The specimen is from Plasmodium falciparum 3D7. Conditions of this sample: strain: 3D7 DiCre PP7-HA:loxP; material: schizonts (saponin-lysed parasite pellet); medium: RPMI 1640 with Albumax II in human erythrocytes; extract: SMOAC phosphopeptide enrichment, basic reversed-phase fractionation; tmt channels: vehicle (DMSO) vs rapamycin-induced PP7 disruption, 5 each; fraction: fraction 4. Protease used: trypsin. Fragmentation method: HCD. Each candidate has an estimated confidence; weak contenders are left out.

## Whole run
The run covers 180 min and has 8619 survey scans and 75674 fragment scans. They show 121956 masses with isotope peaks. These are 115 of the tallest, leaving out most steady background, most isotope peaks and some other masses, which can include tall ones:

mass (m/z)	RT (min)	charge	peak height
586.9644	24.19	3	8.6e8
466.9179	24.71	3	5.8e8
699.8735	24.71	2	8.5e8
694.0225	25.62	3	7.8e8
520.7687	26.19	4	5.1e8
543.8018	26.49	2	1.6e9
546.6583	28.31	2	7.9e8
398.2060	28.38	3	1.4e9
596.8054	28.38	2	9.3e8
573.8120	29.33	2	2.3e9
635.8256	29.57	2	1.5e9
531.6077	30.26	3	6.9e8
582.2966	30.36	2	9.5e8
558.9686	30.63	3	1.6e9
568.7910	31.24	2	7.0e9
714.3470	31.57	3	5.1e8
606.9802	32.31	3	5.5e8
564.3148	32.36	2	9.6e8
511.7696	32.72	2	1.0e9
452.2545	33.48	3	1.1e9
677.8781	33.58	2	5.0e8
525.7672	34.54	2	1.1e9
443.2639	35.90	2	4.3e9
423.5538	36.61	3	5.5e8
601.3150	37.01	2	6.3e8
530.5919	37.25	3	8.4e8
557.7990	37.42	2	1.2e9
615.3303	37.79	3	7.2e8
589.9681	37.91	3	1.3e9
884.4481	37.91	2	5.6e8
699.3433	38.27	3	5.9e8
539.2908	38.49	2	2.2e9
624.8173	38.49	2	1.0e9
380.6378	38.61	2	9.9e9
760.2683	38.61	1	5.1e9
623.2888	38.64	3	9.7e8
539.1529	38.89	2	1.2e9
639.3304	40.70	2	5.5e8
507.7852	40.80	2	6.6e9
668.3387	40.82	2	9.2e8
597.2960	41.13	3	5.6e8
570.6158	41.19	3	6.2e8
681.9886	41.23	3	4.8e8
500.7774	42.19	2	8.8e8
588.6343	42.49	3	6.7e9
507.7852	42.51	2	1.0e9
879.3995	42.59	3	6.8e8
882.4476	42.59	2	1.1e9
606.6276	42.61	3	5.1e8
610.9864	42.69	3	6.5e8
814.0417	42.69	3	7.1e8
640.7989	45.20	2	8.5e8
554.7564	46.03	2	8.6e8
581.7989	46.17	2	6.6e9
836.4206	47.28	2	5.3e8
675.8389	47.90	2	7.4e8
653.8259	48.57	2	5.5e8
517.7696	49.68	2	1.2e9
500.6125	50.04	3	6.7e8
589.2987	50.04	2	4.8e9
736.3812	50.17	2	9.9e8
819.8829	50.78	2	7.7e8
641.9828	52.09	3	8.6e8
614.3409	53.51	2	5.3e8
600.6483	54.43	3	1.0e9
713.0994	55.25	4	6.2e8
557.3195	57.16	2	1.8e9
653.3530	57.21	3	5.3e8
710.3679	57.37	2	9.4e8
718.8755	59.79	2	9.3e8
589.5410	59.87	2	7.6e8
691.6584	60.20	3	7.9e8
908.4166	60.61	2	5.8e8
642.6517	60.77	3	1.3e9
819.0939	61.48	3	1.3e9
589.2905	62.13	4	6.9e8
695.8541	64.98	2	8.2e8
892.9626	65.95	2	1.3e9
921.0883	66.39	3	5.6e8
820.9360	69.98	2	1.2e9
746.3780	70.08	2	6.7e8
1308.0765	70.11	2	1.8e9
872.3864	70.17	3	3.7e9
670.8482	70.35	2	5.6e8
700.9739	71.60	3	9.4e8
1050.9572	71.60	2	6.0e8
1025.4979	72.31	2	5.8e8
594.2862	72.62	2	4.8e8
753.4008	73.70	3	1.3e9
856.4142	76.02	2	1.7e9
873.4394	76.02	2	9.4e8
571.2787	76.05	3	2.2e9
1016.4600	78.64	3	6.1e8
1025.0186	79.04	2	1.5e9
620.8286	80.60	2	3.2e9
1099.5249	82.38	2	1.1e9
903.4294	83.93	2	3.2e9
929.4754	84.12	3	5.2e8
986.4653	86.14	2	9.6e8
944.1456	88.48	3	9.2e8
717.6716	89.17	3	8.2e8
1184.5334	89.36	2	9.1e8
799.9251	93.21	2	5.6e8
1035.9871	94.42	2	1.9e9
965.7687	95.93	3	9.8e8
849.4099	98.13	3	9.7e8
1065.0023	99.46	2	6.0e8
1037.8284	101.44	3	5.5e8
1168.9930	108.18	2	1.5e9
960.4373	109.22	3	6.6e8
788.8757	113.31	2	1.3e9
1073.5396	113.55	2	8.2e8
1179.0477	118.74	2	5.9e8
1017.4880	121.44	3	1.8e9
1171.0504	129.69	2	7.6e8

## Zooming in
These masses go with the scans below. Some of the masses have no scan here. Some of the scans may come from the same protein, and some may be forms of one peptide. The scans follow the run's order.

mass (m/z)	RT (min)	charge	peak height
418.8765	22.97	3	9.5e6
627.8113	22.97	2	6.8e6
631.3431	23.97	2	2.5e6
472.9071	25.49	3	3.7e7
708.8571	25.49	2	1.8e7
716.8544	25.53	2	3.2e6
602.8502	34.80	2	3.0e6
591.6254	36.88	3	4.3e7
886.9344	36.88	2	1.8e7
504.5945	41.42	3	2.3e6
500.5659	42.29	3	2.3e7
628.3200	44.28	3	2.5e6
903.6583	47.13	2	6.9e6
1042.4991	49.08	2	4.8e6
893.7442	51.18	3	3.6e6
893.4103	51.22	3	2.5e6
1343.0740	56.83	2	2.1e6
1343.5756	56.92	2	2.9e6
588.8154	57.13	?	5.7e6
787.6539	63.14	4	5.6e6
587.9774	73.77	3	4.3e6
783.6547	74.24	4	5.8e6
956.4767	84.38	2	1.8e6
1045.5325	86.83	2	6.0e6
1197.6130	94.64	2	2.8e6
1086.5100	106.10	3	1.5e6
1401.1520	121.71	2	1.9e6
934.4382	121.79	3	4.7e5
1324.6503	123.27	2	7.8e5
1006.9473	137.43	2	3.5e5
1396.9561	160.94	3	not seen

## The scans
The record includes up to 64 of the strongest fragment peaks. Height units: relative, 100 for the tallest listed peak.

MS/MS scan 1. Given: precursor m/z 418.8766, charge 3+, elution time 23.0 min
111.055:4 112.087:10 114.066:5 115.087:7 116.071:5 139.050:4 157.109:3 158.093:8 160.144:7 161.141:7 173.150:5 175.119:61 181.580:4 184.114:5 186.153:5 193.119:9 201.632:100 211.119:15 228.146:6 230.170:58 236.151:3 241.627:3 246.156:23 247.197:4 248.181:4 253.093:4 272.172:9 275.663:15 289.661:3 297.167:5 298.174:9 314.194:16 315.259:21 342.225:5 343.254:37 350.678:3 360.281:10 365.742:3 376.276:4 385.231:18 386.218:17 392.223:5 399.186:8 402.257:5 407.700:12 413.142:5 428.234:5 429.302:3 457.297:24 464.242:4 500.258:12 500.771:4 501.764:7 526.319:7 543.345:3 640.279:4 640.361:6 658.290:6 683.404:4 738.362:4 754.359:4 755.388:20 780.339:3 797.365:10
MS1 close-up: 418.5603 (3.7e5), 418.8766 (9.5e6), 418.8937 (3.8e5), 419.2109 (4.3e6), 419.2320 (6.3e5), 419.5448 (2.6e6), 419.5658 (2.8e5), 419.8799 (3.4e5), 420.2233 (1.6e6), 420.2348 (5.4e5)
Suggested sequence: [TMT6plex]-LNS[Phospho]NDARR
Est. probability: 99%
Other possibilities: -
Protein: CUGBP Elav-like family member 2, putative (PF3D7_1409800, Q8ILZ7)
Assigned peaks: 112.087 imm(R-NH3); 157.109 y1-H2O; 158.093 y1-NH3; 175.119 y1; 193.119 y3-NH3 2+; 201.632 y3 2+; 228.146 internal AR; 230.170 cleaved tag; 314.194 y2-NH3; 315.259 a1; 343.254 b1; 350.678 y6-H3PO4 2+; 385.231 y3-NH3; 386.218 prec-H3PO4 3+; 402.257 y3; 407.700 y7-H3PO4 2+; 429.302 a2; 457.297 b2; 500.258 y4-NH3; 526.319 b3-H3PO4; 640.361 b4-H3PO4; 755.388 b5-H3PO4

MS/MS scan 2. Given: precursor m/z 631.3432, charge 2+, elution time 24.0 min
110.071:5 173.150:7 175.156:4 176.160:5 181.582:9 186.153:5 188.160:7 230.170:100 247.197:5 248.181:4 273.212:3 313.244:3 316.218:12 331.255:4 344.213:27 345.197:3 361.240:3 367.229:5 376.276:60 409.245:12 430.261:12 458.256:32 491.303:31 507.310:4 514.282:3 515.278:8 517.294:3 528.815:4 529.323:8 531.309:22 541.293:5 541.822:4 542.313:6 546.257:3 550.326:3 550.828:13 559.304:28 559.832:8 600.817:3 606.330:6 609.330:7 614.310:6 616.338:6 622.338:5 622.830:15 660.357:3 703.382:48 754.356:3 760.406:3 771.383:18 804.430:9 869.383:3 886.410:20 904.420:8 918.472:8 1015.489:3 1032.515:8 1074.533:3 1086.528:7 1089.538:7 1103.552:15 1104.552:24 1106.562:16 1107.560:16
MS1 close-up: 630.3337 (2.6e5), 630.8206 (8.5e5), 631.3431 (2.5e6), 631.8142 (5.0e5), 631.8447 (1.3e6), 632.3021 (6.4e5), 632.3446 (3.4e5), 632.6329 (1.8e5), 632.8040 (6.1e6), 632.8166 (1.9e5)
Suggested sequence: [TMT6plex]-NNTPDDK[TMT6plex]
Est. probability: 99%
Other possibilities: -
Protein: Uncharacterized protein (PF3D7_0926200, C0H562)
Assigned peaks: 230.170 cleaved tag; 316.218 a1; 344.213 b1; 376.276 y1; 430.261 a2; 458.256 b2; 491.303 y2; 531.309 a3; 541.293 b3-H2O; 559.304 b3; 606.330 y3; 622.338 prec-H2O 2+; 622.830 prec-NH3 2+; 703.382 y4; 754.356 b5-NH3; 771.383 b5; 804.430 y5; 869.383 b6-NH3; 886.410 b6; 918.472 y6

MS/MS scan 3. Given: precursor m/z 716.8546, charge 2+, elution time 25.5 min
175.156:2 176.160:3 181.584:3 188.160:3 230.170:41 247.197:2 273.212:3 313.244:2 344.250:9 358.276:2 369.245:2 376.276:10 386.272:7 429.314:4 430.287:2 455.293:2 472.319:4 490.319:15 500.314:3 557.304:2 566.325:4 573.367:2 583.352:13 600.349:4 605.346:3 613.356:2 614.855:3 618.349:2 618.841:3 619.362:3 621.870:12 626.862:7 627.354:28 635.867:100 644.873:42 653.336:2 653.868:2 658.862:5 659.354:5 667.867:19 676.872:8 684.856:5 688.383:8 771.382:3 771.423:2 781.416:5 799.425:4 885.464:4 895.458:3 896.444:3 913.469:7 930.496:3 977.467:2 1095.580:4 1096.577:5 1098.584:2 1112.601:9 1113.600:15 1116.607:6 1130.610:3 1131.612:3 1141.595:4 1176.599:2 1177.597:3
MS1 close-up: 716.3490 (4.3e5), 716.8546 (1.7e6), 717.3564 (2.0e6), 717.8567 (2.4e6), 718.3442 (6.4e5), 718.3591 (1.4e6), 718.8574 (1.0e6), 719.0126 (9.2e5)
Suggested sequence: [TMT6plex]-RNM[Oxidation]S[Phospho]NEK[TMT6plex]
Est. probability: 80%
Other possibilities: [TMT6plex]-RNM[Oxidation]S[Phospho]ENK[TMT6plex] 10%
Protein: Uncharacterized protein (PF3D7_1223500, A0A144A125), if the peptide is right
Assigned peaks (top candidate): 230.170 cleaved tag; 358.276 a1; 376.276 y1; 386.272 b1; 472.319 a2; 500.314 b2; 583.352 b3-CH4SO; 619.362 y3; 667.867 prec-H3PO4 2+; 684.856 prec-CH4SO 2+; 688.383 y4-H3PO4

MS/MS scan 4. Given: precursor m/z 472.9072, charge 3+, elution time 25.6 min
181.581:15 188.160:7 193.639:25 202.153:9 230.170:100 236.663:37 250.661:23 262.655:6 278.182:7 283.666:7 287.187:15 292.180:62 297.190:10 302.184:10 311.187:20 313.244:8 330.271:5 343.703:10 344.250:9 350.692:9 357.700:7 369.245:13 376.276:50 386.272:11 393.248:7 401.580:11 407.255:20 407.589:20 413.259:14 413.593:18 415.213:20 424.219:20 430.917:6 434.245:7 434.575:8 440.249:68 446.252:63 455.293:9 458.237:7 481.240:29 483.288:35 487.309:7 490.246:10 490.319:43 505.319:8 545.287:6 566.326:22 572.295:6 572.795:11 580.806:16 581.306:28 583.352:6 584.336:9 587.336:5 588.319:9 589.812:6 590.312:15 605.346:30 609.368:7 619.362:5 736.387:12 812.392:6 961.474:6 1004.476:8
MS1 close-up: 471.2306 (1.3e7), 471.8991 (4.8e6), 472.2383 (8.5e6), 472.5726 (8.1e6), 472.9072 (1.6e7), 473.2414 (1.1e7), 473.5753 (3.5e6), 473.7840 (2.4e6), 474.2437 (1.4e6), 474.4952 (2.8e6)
Suggested sequence: [TMT6plex]-RNMS[Phospho]NEK[TMT6plex]
Est. probability: 98%
Other possibilities: -
Protein: Uncharacterized protein (PF3D7_1223500, A0A144A125)
Assigned peaks: 193.639 b1 2+; 230.170 cleaved tag; 250.661 b2 2+; 350.692 b4-H3PO4 2+; 376.276 y1; 386.272 b1; 440.249 prec-H3PO4 3+; 483.288 b2-NH3; 487.309 y2-H2O; 505.319 y2; 619.362 y3

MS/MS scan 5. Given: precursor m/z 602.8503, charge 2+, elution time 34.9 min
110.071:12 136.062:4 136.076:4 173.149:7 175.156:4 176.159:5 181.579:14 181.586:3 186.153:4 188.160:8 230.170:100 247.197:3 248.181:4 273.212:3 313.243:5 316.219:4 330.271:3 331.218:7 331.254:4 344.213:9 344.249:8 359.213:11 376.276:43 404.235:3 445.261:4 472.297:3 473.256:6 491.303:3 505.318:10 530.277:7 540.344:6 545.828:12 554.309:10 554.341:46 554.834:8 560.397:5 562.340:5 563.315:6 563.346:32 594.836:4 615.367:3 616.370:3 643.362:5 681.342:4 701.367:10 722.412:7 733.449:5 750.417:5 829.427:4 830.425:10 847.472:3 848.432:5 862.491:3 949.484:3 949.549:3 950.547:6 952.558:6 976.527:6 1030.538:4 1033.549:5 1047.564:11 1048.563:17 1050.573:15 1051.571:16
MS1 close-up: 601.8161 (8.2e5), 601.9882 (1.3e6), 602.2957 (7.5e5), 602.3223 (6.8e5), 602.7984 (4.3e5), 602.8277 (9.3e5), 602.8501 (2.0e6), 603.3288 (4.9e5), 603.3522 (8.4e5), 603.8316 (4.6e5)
Suggested sequence: [TMT6plex]-NEGIADK[TMT6plex]
Est. probability: 99%
Other possibilities: -
Protein: Glutamine synthetase, putative (PF3D7_0922600, C0H551)
Assigned peaks: 230.170 cleaved tag; 316.219 a1; 344.213 b1; 376.276 y1; 445.261 a2; 473.256 b2; 491.303 y2; 530.277 b3; 562.340 y3; 615.367 a4; 643.362 b4; 829.427 b6

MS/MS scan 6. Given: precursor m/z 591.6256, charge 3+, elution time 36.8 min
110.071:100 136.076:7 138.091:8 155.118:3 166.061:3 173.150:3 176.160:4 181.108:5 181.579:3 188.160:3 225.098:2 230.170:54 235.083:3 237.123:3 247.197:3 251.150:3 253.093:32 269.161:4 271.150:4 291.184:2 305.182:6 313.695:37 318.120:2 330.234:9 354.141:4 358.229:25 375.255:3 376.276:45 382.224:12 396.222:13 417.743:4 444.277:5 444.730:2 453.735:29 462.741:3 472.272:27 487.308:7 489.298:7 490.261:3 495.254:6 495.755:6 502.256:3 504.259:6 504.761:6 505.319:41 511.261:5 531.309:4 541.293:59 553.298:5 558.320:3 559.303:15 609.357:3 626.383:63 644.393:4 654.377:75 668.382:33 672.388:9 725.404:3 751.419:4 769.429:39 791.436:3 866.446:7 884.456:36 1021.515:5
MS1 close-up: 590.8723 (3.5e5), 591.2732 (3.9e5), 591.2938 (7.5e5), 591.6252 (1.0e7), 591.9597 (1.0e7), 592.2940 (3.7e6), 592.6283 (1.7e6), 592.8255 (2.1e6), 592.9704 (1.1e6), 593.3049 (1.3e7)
Suggested sequence: [TMT6plex]-QNS[Phospho]IHDTYEK[TMT6plex]
Est. probability: 99%
Other possibilities: -
Protein: Histone-arginine methyltransferase CARM1, putative (PF3D7_0811500, A0A5K1K956)
Assigned peaks: 110.071 imm(H); 136.076 imm(Y); 225.098 internal HD-CO; 230.170 cleaved tag; 251.150 internal IH; 253.093 internal HD; 330.234 a1; 354.141 internal HDT; 358.229 b1; 376.276 y1; 396.222 b5-H3PO4 2+; 444.277 a2; 453.735 b6-H3PO4 2+; 472.272 b2; 487.308 y2-H2O; 502.256 y6-H2O 2+; 504.259 b7-H3PO4 2+; 504.761 b7-H3PO4 2+ isotope; 505.319 y2; 511.261 y6 2+; 541.293 b3-H3PO4; 654.377 b4-H3PO4; 668.382 y3; 751.419 y4-H2O; 769.429 y4; 791.436 b5-H3PO4; 866.446 y5-H2O; 884.456 y5; 1021.515 y6

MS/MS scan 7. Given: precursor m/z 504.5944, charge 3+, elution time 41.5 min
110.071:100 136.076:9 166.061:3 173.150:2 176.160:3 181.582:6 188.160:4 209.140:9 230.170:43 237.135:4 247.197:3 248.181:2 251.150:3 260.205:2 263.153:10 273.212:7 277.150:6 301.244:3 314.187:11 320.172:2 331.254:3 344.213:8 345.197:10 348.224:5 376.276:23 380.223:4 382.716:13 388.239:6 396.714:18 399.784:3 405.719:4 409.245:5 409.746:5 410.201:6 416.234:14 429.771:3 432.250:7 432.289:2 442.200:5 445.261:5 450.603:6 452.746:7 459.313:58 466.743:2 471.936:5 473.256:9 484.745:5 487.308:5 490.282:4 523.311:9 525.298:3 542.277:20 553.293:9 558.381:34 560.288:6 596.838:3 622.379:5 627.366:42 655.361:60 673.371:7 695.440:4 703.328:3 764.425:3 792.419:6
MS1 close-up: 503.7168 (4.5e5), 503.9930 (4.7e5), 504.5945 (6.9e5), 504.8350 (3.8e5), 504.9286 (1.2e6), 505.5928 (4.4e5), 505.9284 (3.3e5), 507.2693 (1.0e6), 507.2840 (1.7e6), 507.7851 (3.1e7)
Suggested sequence: [TMT6plex]-NES[Phospho]IHVM[Oxidation]K[TMT6plex]
Est. probability: 99%
Other possibilities: -
Protein: Histone-arginine methyltransferase CARM1, putative (PF3D7_0811500, A0A5K1K956)
Assigned peaks: 110.071 imm(H); 230.170 cleaved tag; 344.213 b1; 348.224 y4-CH4SO 2+; 376.276 y1; 380.223 y4 2+; 396.714 b5-H3PO4 2+; 445.261 a2; 459.313 y2-CH4SO; 471.936 prec-H3PO4 3+; 473.256 b2; 523.311 y2; 542.277 b3-H3PO4; 558.381 y3-CH4SO; 622.379 y3; 655.361 b4-H3PO4; 695.440 y4-CH4SO; 792.419 b5-H3PO4

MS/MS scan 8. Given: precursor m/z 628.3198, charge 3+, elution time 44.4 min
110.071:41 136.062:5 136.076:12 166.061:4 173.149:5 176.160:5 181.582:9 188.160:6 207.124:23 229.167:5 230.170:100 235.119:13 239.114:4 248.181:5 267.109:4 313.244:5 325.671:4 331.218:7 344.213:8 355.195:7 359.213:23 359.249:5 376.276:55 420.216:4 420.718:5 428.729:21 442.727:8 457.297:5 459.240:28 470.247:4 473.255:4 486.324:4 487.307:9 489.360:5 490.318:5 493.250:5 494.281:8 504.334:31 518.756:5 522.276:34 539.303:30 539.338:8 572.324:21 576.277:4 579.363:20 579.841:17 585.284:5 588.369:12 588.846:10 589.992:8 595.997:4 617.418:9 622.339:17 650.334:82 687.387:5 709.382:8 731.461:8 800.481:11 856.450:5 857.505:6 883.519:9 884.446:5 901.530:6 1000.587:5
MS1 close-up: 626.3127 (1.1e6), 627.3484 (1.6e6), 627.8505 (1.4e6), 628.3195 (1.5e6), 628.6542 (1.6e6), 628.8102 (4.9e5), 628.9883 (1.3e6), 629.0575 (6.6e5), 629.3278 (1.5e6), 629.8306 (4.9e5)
Suggested sequence: [TMT6plex]-EYQPHTS[Phospho]NIQK[TMT6plex]
Est. probability: 95%
Other possibilities: -
Protein: Cytoadherence linked asexual protein 2 (PF3D7_0220800, O96279)
Assigned peaks: 110.071 imm(H); 136.076 imm(Y); 207.124 internal PH-CO; 230.170 cleaved tag; 235.119 internal PH; 239.114 internal HT; 331.218 a1; 359.213 b1; 359.249 y1-NH3; 376.276 y1; 442.727 b5 2+; 486.324 y2-H2O; 487.307 y2-NH3; 493.250 b6 2+; 494.281 a2; 504.334 y2; 522.276 b2; 617.418 y3; 622.339 a3; 650.334 b3; 731.461 y4; 800.481 y5-H3PO4; 856.450 a5; 884.446 b5; 901.530 y6-H3PO4

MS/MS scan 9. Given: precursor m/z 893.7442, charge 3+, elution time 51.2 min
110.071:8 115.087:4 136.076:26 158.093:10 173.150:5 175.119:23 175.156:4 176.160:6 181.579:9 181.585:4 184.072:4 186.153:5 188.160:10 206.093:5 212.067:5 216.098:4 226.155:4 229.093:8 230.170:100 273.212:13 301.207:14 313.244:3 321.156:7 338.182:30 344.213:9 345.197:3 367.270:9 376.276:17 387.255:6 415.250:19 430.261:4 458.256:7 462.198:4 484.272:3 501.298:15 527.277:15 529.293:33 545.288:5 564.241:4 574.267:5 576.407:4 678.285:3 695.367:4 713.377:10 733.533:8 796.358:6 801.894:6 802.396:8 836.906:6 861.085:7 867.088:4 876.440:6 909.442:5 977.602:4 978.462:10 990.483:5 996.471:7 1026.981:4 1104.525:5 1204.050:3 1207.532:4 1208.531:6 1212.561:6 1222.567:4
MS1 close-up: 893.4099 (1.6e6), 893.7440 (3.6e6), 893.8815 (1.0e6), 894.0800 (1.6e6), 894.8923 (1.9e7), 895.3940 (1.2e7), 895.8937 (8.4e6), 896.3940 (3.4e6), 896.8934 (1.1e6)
Suggested sequence: [TMT6plex]-ANNPSYNNIRNDS[Phospho]ITNNEYR selected as M+1
Est. probability: 98%
Other possibilities: -
Protein: Uncharacterized protein (PF3D7_1223500, A0A144A125)
Assigned peaks: 136.076 imm(Y); 158.093 y1-NH3; 175.119 y1; 216.098 internal TN; 229.093 internal NN; 230.170 cleaved tag; 273.212 a1; 301.207 b1; 321.156 y2-NH3; 338.182 y2; 387.255 a2; 415.250 b2; 462.198 internal NPSY; 501.298 a3; 529.293 b3; 564.241 y4-NH3; 678.285 y5-NH3; 695.367 b5-H2O; 713.377 b5; 796.358 y6; 801.894 b12 2+; 802.396 b12 2+ isotope; 876.440 b6; 909.442 y7; 978.462 y8-H3PO4; 990.483 b7; 1104.525 b8; 1207.532 y10-H3PO4; 1208.531 y10-H3PO4 isotope

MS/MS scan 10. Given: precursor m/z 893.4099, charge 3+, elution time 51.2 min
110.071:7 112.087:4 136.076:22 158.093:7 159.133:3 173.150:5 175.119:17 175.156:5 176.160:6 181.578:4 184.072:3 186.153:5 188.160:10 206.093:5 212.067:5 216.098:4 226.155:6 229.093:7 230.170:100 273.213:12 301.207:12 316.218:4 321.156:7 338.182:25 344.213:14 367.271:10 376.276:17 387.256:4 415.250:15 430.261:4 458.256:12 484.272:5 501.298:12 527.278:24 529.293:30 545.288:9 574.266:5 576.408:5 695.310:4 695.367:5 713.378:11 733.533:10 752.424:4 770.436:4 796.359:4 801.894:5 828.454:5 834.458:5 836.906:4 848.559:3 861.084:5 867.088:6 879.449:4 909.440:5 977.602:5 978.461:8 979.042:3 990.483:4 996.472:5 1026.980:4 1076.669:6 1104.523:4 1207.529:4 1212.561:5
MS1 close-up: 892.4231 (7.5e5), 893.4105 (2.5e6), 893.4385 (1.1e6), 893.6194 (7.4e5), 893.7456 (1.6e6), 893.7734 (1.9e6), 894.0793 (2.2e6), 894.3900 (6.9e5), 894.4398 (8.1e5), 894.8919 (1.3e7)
Suggested sequence: [TMT6plex]-ANNPSYNNIRNDS[Phospho]ITNNEYR
Est. probability: 98%
Other possibilities: -
Protein: Uncharacterized protein (PF3D7_1223500, A0A144A125)
Assigned peaks: 112.087 imm(R-NH3); 136.076 imm(Y); 158.093 y1-NH3; 175.119 y1; 230.170 cleaved tag; 273.213 a1; 301.207 b1; 321.156 y2-NH3; 338.182 y2; 387.256 a2; 415.250 b2; 501.298 a3; 529.293 b3; 695.310 y5; 695.367 b5-H2O; 713.378 b5; 796.359 y6; 801.894 b12 2+; 909.440 y7; 978.461 y8-H3PO4; 990.483 b7; 1104.523 b8; 1207.529 y10-H3PO4

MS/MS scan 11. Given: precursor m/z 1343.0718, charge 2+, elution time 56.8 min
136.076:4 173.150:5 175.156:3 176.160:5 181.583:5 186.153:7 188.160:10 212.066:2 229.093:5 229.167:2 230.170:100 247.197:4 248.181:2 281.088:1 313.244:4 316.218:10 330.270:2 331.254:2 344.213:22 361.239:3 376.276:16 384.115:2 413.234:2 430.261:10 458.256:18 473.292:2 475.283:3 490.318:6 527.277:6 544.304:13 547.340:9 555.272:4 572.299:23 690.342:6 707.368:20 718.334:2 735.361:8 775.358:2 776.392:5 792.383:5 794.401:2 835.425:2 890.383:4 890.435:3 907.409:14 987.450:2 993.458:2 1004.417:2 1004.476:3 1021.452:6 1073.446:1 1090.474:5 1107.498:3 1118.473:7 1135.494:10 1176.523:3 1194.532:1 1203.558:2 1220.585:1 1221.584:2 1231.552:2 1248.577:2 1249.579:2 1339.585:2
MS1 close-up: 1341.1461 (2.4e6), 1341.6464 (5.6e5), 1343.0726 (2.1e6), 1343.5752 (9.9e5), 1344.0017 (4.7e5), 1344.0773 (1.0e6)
Suggested sequence: [TMT6plex]-NNNYGDNNIYGDNNS[Phospho]C[Carbamidomethyl]GNK[TMT6plex]
Est. probability: 95%
Other possibilities: -
Protein: Uncharacterized protein (PF3D7_1223500, A0A144A125)
Assigned peaks: 136.076 imm(Y); 229.093 internal NN; 230.170 cleaved tag; 316.218 a1; 344.213 b1; 376.276 y1; 430.261 a2; 458.256 b2; 473.292 y2-NH3; 490.318 y2; 544.304 a3; 547.340 y3; 555.272 b3-NH3; 572.299 b3; 690.342 y4-NH3; 707.368 y4; 718.334 b4-NH3; 735.361 b4; 775.358 b5-NH3; 776.392 y5-H3PO4; 792.383 b5; 890.383 b6-NH3; 890.435 y6-H3PO4; 907.409 b6; 993.458 a7; 1004.417 b7-NH3; 1004.476 y7-H3PO4; 1021.452 b7; 1107.498 a8; 1118.473 b8-NH3; 1135.494 b8; 1176.523 y9-H3PO4; 1220.585 a9; 1221.584 a9 isotope; 1231.552 b9-NH3; 1248.577 b9; 1249.579 b9 isotope; 1339.585 y10-H3PO4

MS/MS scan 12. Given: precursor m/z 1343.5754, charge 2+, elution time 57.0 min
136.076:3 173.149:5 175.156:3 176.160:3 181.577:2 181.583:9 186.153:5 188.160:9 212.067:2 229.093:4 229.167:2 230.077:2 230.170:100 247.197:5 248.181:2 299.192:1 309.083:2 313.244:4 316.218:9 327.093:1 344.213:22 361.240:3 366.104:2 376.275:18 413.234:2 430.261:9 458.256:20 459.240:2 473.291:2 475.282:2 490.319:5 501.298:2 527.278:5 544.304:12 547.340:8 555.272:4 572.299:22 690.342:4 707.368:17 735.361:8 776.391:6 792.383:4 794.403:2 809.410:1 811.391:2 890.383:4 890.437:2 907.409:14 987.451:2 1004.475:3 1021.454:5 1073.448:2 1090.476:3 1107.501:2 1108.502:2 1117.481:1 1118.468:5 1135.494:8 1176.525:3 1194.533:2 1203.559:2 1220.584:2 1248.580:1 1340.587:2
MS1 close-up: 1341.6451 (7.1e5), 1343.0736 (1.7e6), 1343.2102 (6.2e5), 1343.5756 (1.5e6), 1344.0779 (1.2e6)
Suggested sequence: [TMT6plex]-NNNYGDNNIYGDNNS[Phospho]C[Carbamidomethyl]GNK[TMT6plex] selected as M+1
Est. probability: 80%
Other possibilities: [TMT6plex]-NNNYGDNNIY[Phospho]GDNNSC[Carbamidomethyl]GNK[TMT6plex] selected as M+1 15%
Protein: Uncharacterized protein (PF3D7_1223500, A0A144A125)
Assigned peaks (top candidate): 136.076 imm(Y); 229.093 internal NN; 230.077 internal DN; 230.170 cleaved tag; 316.218 a1; 344.213 b1; 376.275 y1; 430.261 a2; 458.256 b2; 473.291 y2-NH3; 490.319 y2; 544.304 a3; 547.340 y3; 555.272 b3-NH3; 572.299 b3; 690.342 y4-NH3; 707.368 y4; 735.361 b4; 776.391 y5-H3PO4; 792.383 b5; 890.383 b6-NH3; 890.437 y6-H3PO4; 907.409 b6; 1004.475 y7-H3PO4; 1021.454 b7; 1107.501 a8; 1108.502 a8 isotope; 1117.481 b8-H2O; 1118.468 b8-NH3; 1135.494 b8; 1176.525 y9-H3PO4; 1220.584 a9; 1248.580 b9

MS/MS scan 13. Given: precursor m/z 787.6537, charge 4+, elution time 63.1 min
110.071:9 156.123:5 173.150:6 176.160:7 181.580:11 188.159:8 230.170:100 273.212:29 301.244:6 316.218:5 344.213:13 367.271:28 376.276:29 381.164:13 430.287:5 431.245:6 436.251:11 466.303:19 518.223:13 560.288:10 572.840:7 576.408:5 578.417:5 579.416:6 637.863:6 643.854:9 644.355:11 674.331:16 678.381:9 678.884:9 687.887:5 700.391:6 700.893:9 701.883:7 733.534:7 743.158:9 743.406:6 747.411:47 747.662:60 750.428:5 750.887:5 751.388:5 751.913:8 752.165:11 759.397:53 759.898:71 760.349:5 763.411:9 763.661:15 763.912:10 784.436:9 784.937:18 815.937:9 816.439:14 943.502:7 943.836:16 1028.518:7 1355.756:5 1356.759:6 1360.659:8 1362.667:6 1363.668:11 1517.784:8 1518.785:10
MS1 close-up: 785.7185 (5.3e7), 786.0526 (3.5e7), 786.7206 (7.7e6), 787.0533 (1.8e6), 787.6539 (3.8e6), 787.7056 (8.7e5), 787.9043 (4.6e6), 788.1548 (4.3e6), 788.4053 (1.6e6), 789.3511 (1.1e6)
Suggested sequence: [TMT6plex]-NSENIK[TMT6plex]EEDIPT[Phospho]EDM[Oxidation]DK[TMT6plex]K[TMT6plex]
Est. probability: 99%
Other possibilities: -
Protein: Uncharacterized protein (PF3D7_1470300, Q8IKD5)
Assigned peaks: 230.170 cleaved tag; 316.218 a1; 344.213 b1; 367.271 y2 2+; 376.276 y1; 431.245 b2; 560.288 b3; 572.840 b6 2+; 674.331 b4; 701.883 b8 2+; 733.534 y2; 750.887 b9-NH3 2+; 751.388 b9-NH3 2+ isotope; 759.397 b9 2+; 759.898 b9 2+ isotope; 815.937 b10 2+; 816.439 b10 2+ isotope; 1517.784 b9; 1518.785 b9 isotope

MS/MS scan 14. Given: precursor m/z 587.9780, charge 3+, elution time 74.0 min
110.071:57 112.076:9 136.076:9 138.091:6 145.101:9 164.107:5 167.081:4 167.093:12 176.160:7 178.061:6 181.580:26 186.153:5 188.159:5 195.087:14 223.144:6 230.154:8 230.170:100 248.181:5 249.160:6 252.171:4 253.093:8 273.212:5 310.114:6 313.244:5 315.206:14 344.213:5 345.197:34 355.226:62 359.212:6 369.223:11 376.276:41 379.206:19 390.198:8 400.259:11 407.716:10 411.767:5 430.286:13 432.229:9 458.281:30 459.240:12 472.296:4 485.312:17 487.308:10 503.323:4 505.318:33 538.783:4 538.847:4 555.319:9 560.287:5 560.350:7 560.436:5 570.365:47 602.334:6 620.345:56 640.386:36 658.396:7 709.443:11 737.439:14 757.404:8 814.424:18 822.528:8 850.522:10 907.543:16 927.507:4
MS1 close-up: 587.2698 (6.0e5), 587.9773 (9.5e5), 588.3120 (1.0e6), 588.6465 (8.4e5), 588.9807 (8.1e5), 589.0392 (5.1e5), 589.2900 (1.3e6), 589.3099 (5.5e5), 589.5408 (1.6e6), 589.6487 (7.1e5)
Suggested sequence: [TMT6plex]-DIIS[Phospho]PIGHDEK[TMT6plex]
Est. probability: 99%
Other possibilities: -
Protein: RNA-binding protein, putative (PF3D7_0319500, O97318)
Assigned peaks: 110.071 imm(H); 167.093 internal GH-CO; 195.087 internal GH; 230.170 cleaved tag; 253.093 internal HD; 310.114 internal GHD; 345.197 b1; 376.276 y1; 379.206 y4 2+; 407.716 y5 2+; 430.286 a2; 458.281 b2; 487.308 y2-H2O; 505.318 y2; 555.319 prec-H3PO4 3+; 602.334 y3-H2O; 620.345 y3; 640.386 b4-H3PO4; 737.439 b5-H3PO4; 757.404 y4; 814.424 y5; 850.522 b6-H3PO4; 907.543 b7-H3PO4; 927.507 y6

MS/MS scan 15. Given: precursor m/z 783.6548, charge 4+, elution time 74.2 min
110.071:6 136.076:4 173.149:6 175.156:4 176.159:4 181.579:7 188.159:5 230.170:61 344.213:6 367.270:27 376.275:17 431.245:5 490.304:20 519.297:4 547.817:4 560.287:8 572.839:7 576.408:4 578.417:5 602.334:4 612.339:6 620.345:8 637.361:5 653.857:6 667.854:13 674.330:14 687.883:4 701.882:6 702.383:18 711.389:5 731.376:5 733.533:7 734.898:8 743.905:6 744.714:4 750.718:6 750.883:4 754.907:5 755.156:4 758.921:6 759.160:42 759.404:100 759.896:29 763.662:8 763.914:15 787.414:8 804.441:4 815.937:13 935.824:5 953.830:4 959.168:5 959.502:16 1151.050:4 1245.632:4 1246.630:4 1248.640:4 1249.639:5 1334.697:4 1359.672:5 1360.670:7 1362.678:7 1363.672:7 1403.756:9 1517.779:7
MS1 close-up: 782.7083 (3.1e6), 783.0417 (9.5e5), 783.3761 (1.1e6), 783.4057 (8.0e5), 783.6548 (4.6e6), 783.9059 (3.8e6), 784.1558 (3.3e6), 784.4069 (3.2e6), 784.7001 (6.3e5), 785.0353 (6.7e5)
Compared with scan 13, the neutral mass is about 16.00 Da lighter. Recurring here: that scan's b4, b6 2+, b8 2+, b9, b10 2+, y1, y2 and y2 2+.
Suggested sequence: [TMT6plex]-NSENIK[TMT6plex]EEDIPT[Phospho]EDMDK[TMT6plex]K[TMT6plex]
Est. probability: 99%
Other possibilities: -
Protein: Uncharacterized protein (PF3D7_1470300, Q8IKD5)
Assigned peaks: 230.170 cleaved tag; 344.213 b1; 367.270 y2 2+; 376.275 y1; 431.245 b2; 490.304 y4 2+; 547.817 y5 2+; 560.287 b3; 572.839 b6 2+; 612.339 y6 2+; 637.361 b7 2+; 653.857 y7-H3PO4 2+; 674.330 b4; 701.882 b8 2+; 702.383 y8-H3PO4 2+; 731.376 internal K[TMT6plex]EED; 733.533 y2; 750.883 b9-NH3 2+; 758.921 y9-H3PO4 2+; 759.160 prec-H3PO4 4+; 787.414 b5; 815.937 b10 2+; 1151.050 b16-H3PO4 2+; 1403.756 y8-H3PO4; 1517.779 b9

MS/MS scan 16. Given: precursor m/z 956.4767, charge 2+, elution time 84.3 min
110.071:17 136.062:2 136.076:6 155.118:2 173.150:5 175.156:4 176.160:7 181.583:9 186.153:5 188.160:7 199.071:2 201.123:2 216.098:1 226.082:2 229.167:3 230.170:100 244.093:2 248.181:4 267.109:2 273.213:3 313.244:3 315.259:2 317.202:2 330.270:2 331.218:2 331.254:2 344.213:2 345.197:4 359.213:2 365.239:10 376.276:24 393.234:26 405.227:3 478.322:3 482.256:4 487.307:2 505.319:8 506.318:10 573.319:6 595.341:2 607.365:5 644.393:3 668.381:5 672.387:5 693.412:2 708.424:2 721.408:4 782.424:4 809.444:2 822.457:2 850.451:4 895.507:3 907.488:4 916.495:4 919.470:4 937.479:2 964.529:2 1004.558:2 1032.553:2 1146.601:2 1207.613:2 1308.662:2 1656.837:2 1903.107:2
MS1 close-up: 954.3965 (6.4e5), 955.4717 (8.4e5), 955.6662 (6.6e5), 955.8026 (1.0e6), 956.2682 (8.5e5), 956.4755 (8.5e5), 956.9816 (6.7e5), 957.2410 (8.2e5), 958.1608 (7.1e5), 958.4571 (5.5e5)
Suggested sequence: [TMT6plex]-YITNES[Phospho]INYEK[TMT6plex]
Est. probability: 99%
Other possibilities: -
Protein: Histone-arginine methyltransferase CARM1, putative (PF3D7_0811500, A0A5K1K956)
Assigned peaks: 136.076 imm(Y); 230.170 cleaved tag; 365.239 a1; 376.276 y1; 393.234 b1; 478.322 a2; 487.307 y2-H2O; 505.319 y2; 506.318 b2; 607.365 b3; 668.381 y3; 693.412 a4; 721.408 b4; 782.424 y4; 822.457 a5; 850.451 b5; 895.507 y5; 907.488 prec-H3PO4 2+; 919.470 b6-H3PO4; 964.529 y6-H3PO4; 1032.553 b7-H3PO4; 1146.601 b8-H3PO4; 1207.613 y8-H3PO4; 1308.662 y9-H3PO4

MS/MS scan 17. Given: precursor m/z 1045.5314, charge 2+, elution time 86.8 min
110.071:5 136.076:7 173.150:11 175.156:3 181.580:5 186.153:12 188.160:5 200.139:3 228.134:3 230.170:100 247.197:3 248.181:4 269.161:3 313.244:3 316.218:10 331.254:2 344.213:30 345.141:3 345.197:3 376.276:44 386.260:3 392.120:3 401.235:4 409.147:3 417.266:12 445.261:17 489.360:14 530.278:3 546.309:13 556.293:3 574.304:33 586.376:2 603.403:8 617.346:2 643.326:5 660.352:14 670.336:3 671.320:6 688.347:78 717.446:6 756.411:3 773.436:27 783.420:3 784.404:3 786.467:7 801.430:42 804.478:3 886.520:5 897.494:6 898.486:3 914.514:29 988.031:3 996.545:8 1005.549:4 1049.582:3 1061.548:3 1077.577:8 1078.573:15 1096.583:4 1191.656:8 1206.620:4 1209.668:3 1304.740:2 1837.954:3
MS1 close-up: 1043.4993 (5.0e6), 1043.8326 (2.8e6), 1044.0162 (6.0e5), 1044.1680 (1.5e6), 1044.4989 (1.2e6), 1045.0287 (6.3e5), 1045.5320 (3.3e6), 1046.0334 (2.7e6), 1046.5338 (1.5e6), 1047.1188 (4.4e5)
Suggested sequence: [TMT6plex]-NTENILYES[Phospho]NNIK[TMT6plex]
Est. probability: 99%
Other possibilities: -
Protein: Histone-arginine methyltransferase CARM1, putative (PF3D7_0811500, A0A5K1K956)
Assigned peaks: 136.076 imm(Y); 200.139 internal NI-CO; 228.134 internal NI; 230.170 cleaved tag; 316.218 a1; 344.213 b1; 345.141 internal TEN; 376.276 y1; 417.266 a2; 445.261 b2; 489.360 y2; 546.309 a3; 556.293 b3-H2O; 574.304 b3; 586.376 y3-NH3; 603.403 y3; 660.352 a4; 670.336 b4-H2O; 671.320 b4-NH3; 688.347 b4; 717.446 y4; 773.436 a5; 783.420 b5-H2O; 784.404 b5-NH3; 786.467 y5-H3PO4; 801.430 b5; 886.520 a6; 897.494 b6-NH3; 914.514 b6; 996.545 prec-H3PO4 2+; 1049.582 a7; 1077.577 b7; 1078.573 y7-H3PO4; 1191.656 y8-H3PO4; 1206.620 b8; 1304.740 y9-H3PO4

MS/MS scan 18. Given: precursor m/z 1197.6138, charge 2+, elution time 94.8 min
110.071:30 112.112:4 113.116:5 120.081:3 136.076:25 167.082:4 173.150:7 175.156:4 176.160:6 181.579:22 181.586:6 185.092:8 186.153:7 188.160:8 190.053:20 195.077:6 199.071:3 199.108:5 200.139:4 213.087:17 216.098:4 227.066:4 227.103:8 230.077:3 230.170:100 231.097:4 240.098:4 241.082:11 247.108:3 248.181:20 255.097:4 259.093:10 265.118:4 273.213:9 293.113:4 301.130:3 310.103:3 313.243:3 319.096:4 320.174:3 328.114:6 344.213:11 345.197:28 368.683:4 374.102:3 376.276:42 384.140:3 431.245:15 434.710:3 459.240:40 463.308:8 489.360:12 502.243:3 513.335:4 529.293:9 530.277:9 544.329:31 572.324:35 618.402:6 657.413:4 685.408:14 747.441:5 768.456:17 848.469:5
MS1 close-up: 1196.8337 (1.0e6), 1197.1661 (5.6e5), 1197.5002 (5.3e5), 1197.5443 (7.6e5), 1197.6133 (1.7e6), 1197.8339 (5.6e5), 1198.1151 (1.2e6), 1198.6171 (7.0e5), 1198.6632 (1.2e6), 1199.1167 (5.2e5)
Suggested sequence: [TMT6plex]-DNLIYNDDNNNIEELK[TMT6plex]
Est. probability: 99%
Other possibilities: -
Protein: Cytoadherence linked asexual protein 2 (PF3D7_0220800, O96279)
Assigned peaks: 136.076 imm(Y); 230.170 cleaved tag; 345.197 b1; 376.276 y1; 431.245 a2; 459.240 b2; 489.360 y2; 544.329 a3; 572.324 b3; 618.402 y3; 657.413 a4; 685.408 b4; 747.441 y4; 848.469 b5

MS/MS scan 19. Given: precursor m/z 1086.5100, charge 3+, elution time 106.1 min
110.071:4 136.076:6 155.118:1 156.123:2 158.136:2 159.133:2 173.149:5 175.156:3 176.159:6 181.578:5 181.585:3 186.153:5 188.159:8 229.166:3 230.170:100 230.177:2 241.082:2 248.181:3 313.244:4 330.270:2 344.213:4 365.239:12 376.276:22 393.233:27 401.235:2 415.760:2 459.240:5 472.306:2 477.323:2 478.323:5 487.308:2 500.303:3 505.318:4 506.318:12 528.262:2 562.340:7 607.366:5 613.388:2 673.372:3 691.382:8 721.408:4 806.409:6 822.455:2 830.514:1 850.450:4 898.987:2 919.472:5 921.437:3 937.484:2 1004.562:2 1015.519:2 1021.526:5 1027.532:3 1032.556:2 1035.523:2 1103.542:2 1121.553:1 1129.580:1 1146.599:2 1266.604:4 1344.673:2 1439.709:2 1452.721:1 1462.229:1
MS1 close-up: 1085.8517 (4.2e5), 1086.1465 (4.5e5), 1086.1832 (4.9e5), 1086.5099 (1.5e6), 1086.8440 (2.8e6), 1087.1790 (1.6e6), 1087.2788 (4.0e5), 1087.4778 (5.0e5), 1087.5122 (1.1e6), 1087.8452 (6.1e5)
Relative to scan 16, the neutral mass is about 1345.57 Da heavier. Recurring here: scan 16's b1, b2, b3, b4, b5, y1 and y2.
Suggested sequence: [TMT6plex]-YITNES[Phospho]INYEK[TMT6plex]YS[Phospho]IDDEGEK[TMT6plex]
Est. probability: 55%
Other possibilities: [TMT6plex]-YITNESINY[Phospho]EK[TMT6plex]YS[Phospho]IDDEGEK[TMT6plex] 20%; [TMT6plex]-YITNES[Phospho]INY[Phospho]EK[TMT6plex]YSIDDEGEK[TMT6plex] 15%
Protein: Histone-arginine methyltransferase CARM1, putative (PF3D7_0811500, A0A5K1K956)
Assigned peaks (top candidate): 136.076 imm(Y); 230.170 cleaved tag; 365.239 a1; 376.276 y1; 393.233 b1; 478.323 a2; 487.308 y2-H2O; 505.318 y2; 506.318 b2; 562.340 y3; 607.366 b3; 673.372 y4-H2O; 691.382 y4; 721.408 b4; 806.409 y5; 822.455 a5; 850.450 b5; 919.472 b6-H3PO4; 921.437 y6; 1015.519 y13-H3PO4 2+; 1032.556 b7-H3PO4; 1103.542 y8-H3PO4; 1146.599 b8-H3PO4; 1266.604 y9-H3PO4

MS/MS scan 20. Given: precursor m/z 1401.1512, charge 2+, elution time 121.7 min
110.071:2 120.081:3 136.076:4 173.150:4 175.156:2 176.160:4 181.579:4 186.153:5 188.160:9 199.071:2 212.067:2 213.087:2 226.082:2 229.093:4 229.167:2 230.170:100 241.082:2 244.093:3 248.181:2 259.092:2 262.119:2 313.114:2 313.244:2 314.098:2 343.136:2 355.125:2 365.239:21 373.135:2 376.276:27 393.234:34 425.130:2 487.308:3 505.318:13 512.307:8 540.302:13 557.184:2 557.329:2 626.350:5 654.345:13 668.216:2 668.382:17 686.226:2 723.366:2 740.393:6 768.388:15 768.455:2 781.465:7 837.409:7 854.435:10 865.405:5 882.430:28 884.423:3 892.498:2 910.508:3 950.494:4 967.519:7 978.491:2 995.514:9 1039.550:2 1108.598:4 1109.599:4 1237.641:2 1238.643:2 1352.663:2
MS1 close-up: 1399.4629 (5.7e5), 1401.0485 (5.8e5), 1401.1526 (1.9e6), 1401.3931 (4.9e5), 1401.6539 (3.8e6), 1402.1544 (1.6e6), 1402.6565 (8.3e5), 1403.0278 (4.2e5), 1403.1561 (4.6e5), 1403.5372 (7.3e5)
Suggested sequence: [TMT6plex]-YFNNNILEDS[Phospho]ENEEIYEK[TMT6plex]
Est. probability: 99%
Other possibilities: -
Protein: Uncharacterized protein (PF3D7_1223500, A0A144A125)
Assigned peaks: 120.081 imm(F); 136.076 imm(Y); 226.082 internal EN-H2O; 229.093 internal NN; 230.170 cleaved tag; 241.082 internal EE-H2O; 244.093 internal EN; 259.092 internal EE; 262.119 internal FN; 343.136 internal NNN; 355.125 internal ENE-H2O; 365.239 a1; 373.135 internal ENE; 376.276 y1; 393.234 b1; 487.308 y2-H2O; 505.318 y2; 512.307 a2; 540.302 b2; 626.350 a3; 654.345 b3; 668.382 y3; 740.393 a4; 768.388 b4; 781.465 y4; 854.435 a5; 865.405 b5-NH3; 882.430 b5; 892.498 y5-H2O; 910.508 y5; 967.519 a6; 978.491 b6-NH3; 995.514 b6; 1039.550 y6; 1108.598 b7; 1109.599 b7 isotope; 1237.641 b8; 1238.643 b8 isotope; 1352.663 b9

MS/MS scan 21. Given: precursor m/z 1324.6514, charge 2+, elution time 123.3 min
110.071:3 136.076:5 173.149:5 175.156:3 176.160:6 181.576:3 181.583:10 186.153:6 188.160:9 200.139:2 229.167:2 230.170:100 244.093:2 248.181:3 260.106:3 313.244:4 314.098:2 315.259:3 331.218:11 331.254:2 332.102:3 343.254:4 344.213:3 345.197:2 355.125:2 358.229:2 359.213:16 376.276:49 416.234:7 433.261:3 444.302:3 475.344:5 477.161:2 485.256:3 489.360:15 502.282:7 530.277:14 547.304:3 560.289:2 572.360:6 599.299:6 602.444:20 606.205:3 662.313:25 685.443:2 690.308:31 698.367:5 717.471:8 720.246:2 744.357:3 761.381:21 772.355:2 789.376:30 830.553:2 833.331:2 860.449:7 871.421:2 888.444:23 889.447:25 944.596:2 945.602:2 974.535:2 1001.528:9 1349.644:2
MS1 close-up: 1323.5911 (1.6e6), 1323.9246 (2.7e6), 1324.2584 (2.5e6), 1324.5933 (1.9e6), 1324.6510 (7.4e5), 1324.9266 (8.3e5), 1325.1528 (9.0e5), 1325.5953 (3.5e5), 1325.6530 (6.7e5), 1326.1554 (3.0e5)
Suggested sequence: [TMT6plex]-EGNC[Carbamidomethyl]VVIY[Phospho]SDEENIDLLK[TMT6plex]
Est. probability: 50%
Other possibilities: [TMT6plex]-EGNC[Carbamidomethyl]VVIYS[Phospho]DEENIDLLK[TMT6plex] 50%
Protein: tRNA (adenine(58)-N(1))-methyltransferase (PF3D7_1315700, Q8IEF7)
Assigned peaks (top candidate): 136.076 imm(Y); 230.170 cleaved tag; 244.093 internal EN; 260.106 internal C[Carbamidomethyl]V; 331.218 a1; 332.102 internal GNC[Carbamidomethyl]; 359.213 b1; 376.276 y1; 416.234 b2; 489.360 y2; 502.282 a3; 530.277 b3; 602.444 y3; 662.313 a4; 690.308 b4; 717.471 y4; 761.381 a5; 772.355 b5-NH3; 789.376 b5; 830.553 y5; 860.449 a6; 871.421 b6-NH3; 888.444 b6; 889.447 b6 isotope; 944.596 y6; 945.602 y6 isotope; 1001.528 b7

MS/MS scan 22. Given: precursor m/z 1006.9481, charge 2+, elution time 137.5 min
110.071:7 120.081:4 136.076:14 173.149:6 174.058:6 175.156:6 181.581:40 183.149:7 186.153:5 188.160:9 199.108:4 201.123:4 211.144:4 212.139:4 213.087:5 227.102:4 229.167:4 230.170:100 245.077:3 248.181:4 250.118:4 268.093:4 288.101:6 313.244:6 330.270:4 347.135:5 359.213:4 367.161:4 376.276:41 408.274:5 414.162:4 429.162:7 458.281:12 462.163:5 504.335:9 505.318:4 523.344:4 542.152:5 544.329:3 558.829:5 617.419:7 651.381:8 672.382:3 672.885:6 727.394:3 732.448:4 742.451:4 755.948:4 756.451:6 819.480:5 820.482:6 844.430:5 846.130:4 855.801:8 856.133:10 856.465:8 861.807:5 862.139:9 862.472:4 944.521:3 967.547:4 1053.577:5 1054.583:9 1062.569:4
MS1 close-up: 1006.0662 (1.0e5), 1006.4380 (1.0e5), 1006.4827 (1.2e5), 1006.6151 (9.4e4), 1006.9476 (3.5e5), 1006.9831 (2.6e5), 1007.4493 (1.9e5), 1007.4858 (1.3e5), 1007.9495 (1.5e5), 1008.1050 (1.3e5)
Suggested sequence: [Acetyl]-MNYS[Phospho]NDISFSDIQK[TMT6plex]
Est. probability: 60%
Other possibilities: [Acetyl]-MNY[Phospho]SNDISFSDIQK[TMT6plex] 30%; [Acetyl]-MNYSNDIS[Phospho]FSDIQK[TMT6plex] 5%
Protein: Uncharacterized protein (PF3D7_0531400, Q8I3F4)
Assigned peaks (top candidate): 120.081 imm(F); 136.076 imm(Y); 174.058 b1; 230.170 cleaved tag; 288.101 b2; 376.276 y1; 504.335 y2; 617.419 y3; 732.448 y4; 819.480 y5; 1053.577 y7

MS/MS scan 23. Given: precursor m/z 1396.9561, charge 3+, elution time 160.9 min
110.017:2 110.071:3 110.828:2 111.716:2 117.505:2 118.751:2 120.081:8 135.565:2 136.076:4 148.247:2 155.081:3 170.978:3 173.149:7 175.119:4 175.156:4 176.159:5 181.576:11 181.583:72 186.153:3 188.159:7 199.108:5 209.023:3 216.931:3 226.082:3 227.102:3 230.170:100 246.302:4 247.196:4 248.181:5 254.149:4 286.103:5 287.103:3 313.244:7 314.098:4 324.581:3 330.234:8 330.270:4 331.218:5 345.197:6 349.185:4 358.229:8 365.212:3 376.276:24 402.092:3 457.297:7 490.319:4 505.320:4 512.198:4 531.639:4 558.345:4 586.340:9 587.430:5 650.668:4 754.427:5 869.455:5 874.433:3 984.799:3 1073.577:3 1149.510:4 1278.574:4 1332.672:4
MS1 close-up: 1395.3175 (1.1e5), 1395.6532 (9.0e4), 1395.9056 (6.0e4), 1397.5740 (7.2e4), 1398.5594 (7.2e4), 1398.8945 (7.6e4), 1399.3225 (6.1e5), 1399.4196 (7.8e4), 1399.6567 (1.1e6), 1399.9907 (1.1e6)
Suggested sequence: no reliable match

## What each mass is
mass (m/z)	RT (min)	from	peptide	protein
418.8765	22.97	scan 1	[TMT6plex]-LNS[Phospho]NDARR	CUGBP Elav-like family member 2, putative (Q8ILZ7)
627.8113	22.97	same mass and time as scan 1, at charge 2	[TMT6plex]-LNS[Phospho]NDARR	CUGBP Elav-like family member 2, putative (Q8ILZ7)
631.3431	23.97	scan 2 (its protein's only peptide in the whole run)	[TMT6plex]-NNTPDDK[TMT6plex]	Uncharacterized protein (C0H562) (rests on one peptide)
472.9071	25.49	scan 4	[TMT6plex]-RNMS[Phospho]NEK[TMT6plex]	Uncharacterized protein (A0A144A125)
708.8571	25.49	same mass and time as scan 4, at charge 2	[TMT6plex]-RNMS[Phospho]NEK[TMT6plex]	Uncharacterized protein (A0A144A125)
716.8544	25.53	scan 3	[TMT6plex]-RNM[Oxidation]S[Phospho]NEK[TMT6plex] (uncertain)	Uncharacterized protein (A0A144A125), if the peptide is right
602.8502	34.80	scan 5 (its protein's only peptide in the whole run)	[TMT6plex]-NEGIADK[TMT6plex]	Glutamine synthetase, putative (C0H551) (rests on one peptide)
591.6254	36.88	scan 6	[TMT6plex]-QNS[Phospho]IHDTYEK[TMT6plex]	Histone-arginine methyltransferase CARM1, putative (A0A5K1K956)
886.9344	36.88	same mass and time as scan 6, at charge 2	[TMT6plex]-QNS[Phospho]IHDTYEK[TMT6plex]	Histone-arginine methyltransferase CARM1, putative (A0A5K1K956)
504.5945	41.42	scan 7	[TMT6plex]-NES[Phospho]IHVM[Oxidation]K[TMT6plex]	Histone-arginine methyltransferase CARM1, putative (A0A5K1K956)
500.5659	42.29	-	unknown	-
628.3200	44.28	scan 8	[TMT6plex]-EYQPHTS[Phospho]NIQK[TMT6plex]	Cytoadherence linked asexual protein 2 (O96279)
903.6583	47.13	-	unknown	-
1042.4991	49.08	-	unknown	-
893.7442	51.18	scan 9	[TMT6plex]-ANNPSYNNIRNDS[Phospho]ITNNEYR selected as M+1	Uncharacterized protein (A0A144A125)
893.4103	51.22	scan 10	[TMT6plex]-ANNPSYNNIRNDS[Phospho]ITNNEYR	Uncharacterized protein (A0A144A125)
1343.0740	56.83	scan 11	[TMT6plex]-NNNYGDNNIYGDNNS[Phospho]C[Carbamidomethyl]GNK[TMT6plex]	Uncharacterized protein (A0A144A125)
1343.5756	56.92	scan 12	[TMT6plex]-NNNYGDNNIYGDNNS[Phospho]C[Carbamidomethyl]GNK[TMT6plex] selected as M+1 (site uncertain)	Uncharacterized protein (A0A144A125)
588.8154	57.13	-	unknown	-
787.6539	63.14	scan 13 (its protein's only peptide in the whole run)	[TMT6plex]-NSENIK[TMT6plex]EEDIPT[Phospho]EDM[Oxidation]DK[TMT6plex]K[TMT6plex]	Uncharacterized protein (Q8IKD5) (rests on one peptide)
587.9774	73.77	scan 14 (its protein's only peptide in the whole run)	[TMT6plex]-DIIS[Phospho]PIGHDEK[TMT6plex]	RNA-binding protein, putative (O97318) (rests on one peptide)
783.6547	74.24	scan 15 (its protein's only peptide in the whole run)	[TMT6plex]-NSENIK[TMT6plex]EEDIPT[Phospho]EDMDK[TMT6plex]K[TMT6plex]	Uncharacterized protein (Q8IKD5) (rests on one peptide)
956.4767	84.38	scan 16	[TMT6plex]-YITNES[Phospho]INYEK[TMT6plex]	Histone-arginine methyltransferase CARM1, putative (A0A5K1K956)
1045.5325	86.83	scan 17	[TMT6plex]-NTENILYES[Phospho]NNIK[TMT6plex]	Histone-arginine methyltransferase CARM1, putative (A0A5K1K956)
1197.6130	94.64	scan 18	[TMT6plex]-DNLIYNDDNNNIEELK[TMT6plex]	Cytoadherence linked asexual protein 2 (O96279)
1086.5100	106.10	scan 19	[TMT6plex]-YITNES[Phospho]INYEK[TMT6plex]YS[Phospho]IDDEGEK[TMT6plex] (site uncertain)	Histone-arginine methyltransferase CARM1, putative (A0A5K1K956)
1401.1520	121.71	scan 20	[TMT6plex]-YFNNNILEDS[Phospho]ENEEIYEK[TMT6plex]	Uncharacterized protein (A0A144A125)
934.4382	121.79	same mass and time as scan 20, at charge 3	[TMT6plex]-YFNNNILEDS[Phospho]ENEEIYEK[TMT6plex]	Uncharacterized protein (A0A144A125)
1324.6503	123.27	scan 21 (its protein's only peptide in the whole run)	[TMT6plex]-EGNC[Carbamidomethyl]VVIY[Phospho]SDEENIDLLK[TMT6plex] (site uncertain)	tRNA (adenine(58)-N(1))-methyltransferase (Q8IEF7) (rests on one peptide)
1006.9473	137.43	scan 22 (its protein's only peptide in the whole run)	[Acetyl]-MNYS[Phospho]NDISFSDIQK[TMT6plex] (site uncertain)	Uncharacterized protein (Q8I3F4) (rests on one peptide)
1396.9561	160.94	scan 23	unknown	-

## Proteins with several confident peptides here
- Scans 4, 9, 10, 11, 12 and 20: 4 peptides of Uncharacterized protein (PF3D7_1223500, A0A144A125). These scans cover residues 658-664, 2040-2057, 3009-3028 and 3940-3958 of its 4505 residues. Scan 3 may belong here too.
- Scans 6, 7, 16, 17 and 19: 5 peptides of Histone-arginine methyltransferase CARM1, putative (PF3D7_0811500, A0A5K1K956). These scans cover residues 150-162, 280-299, 422-429 and 449-458 of its 912 residues.
- Scans 8 and 18: 2 peptides of Cytoadherence linked asexual protein 2 (PF3D7_0220800, O96279). These scans cover residues 66-81 and 1383-1393 of its 1440 residues.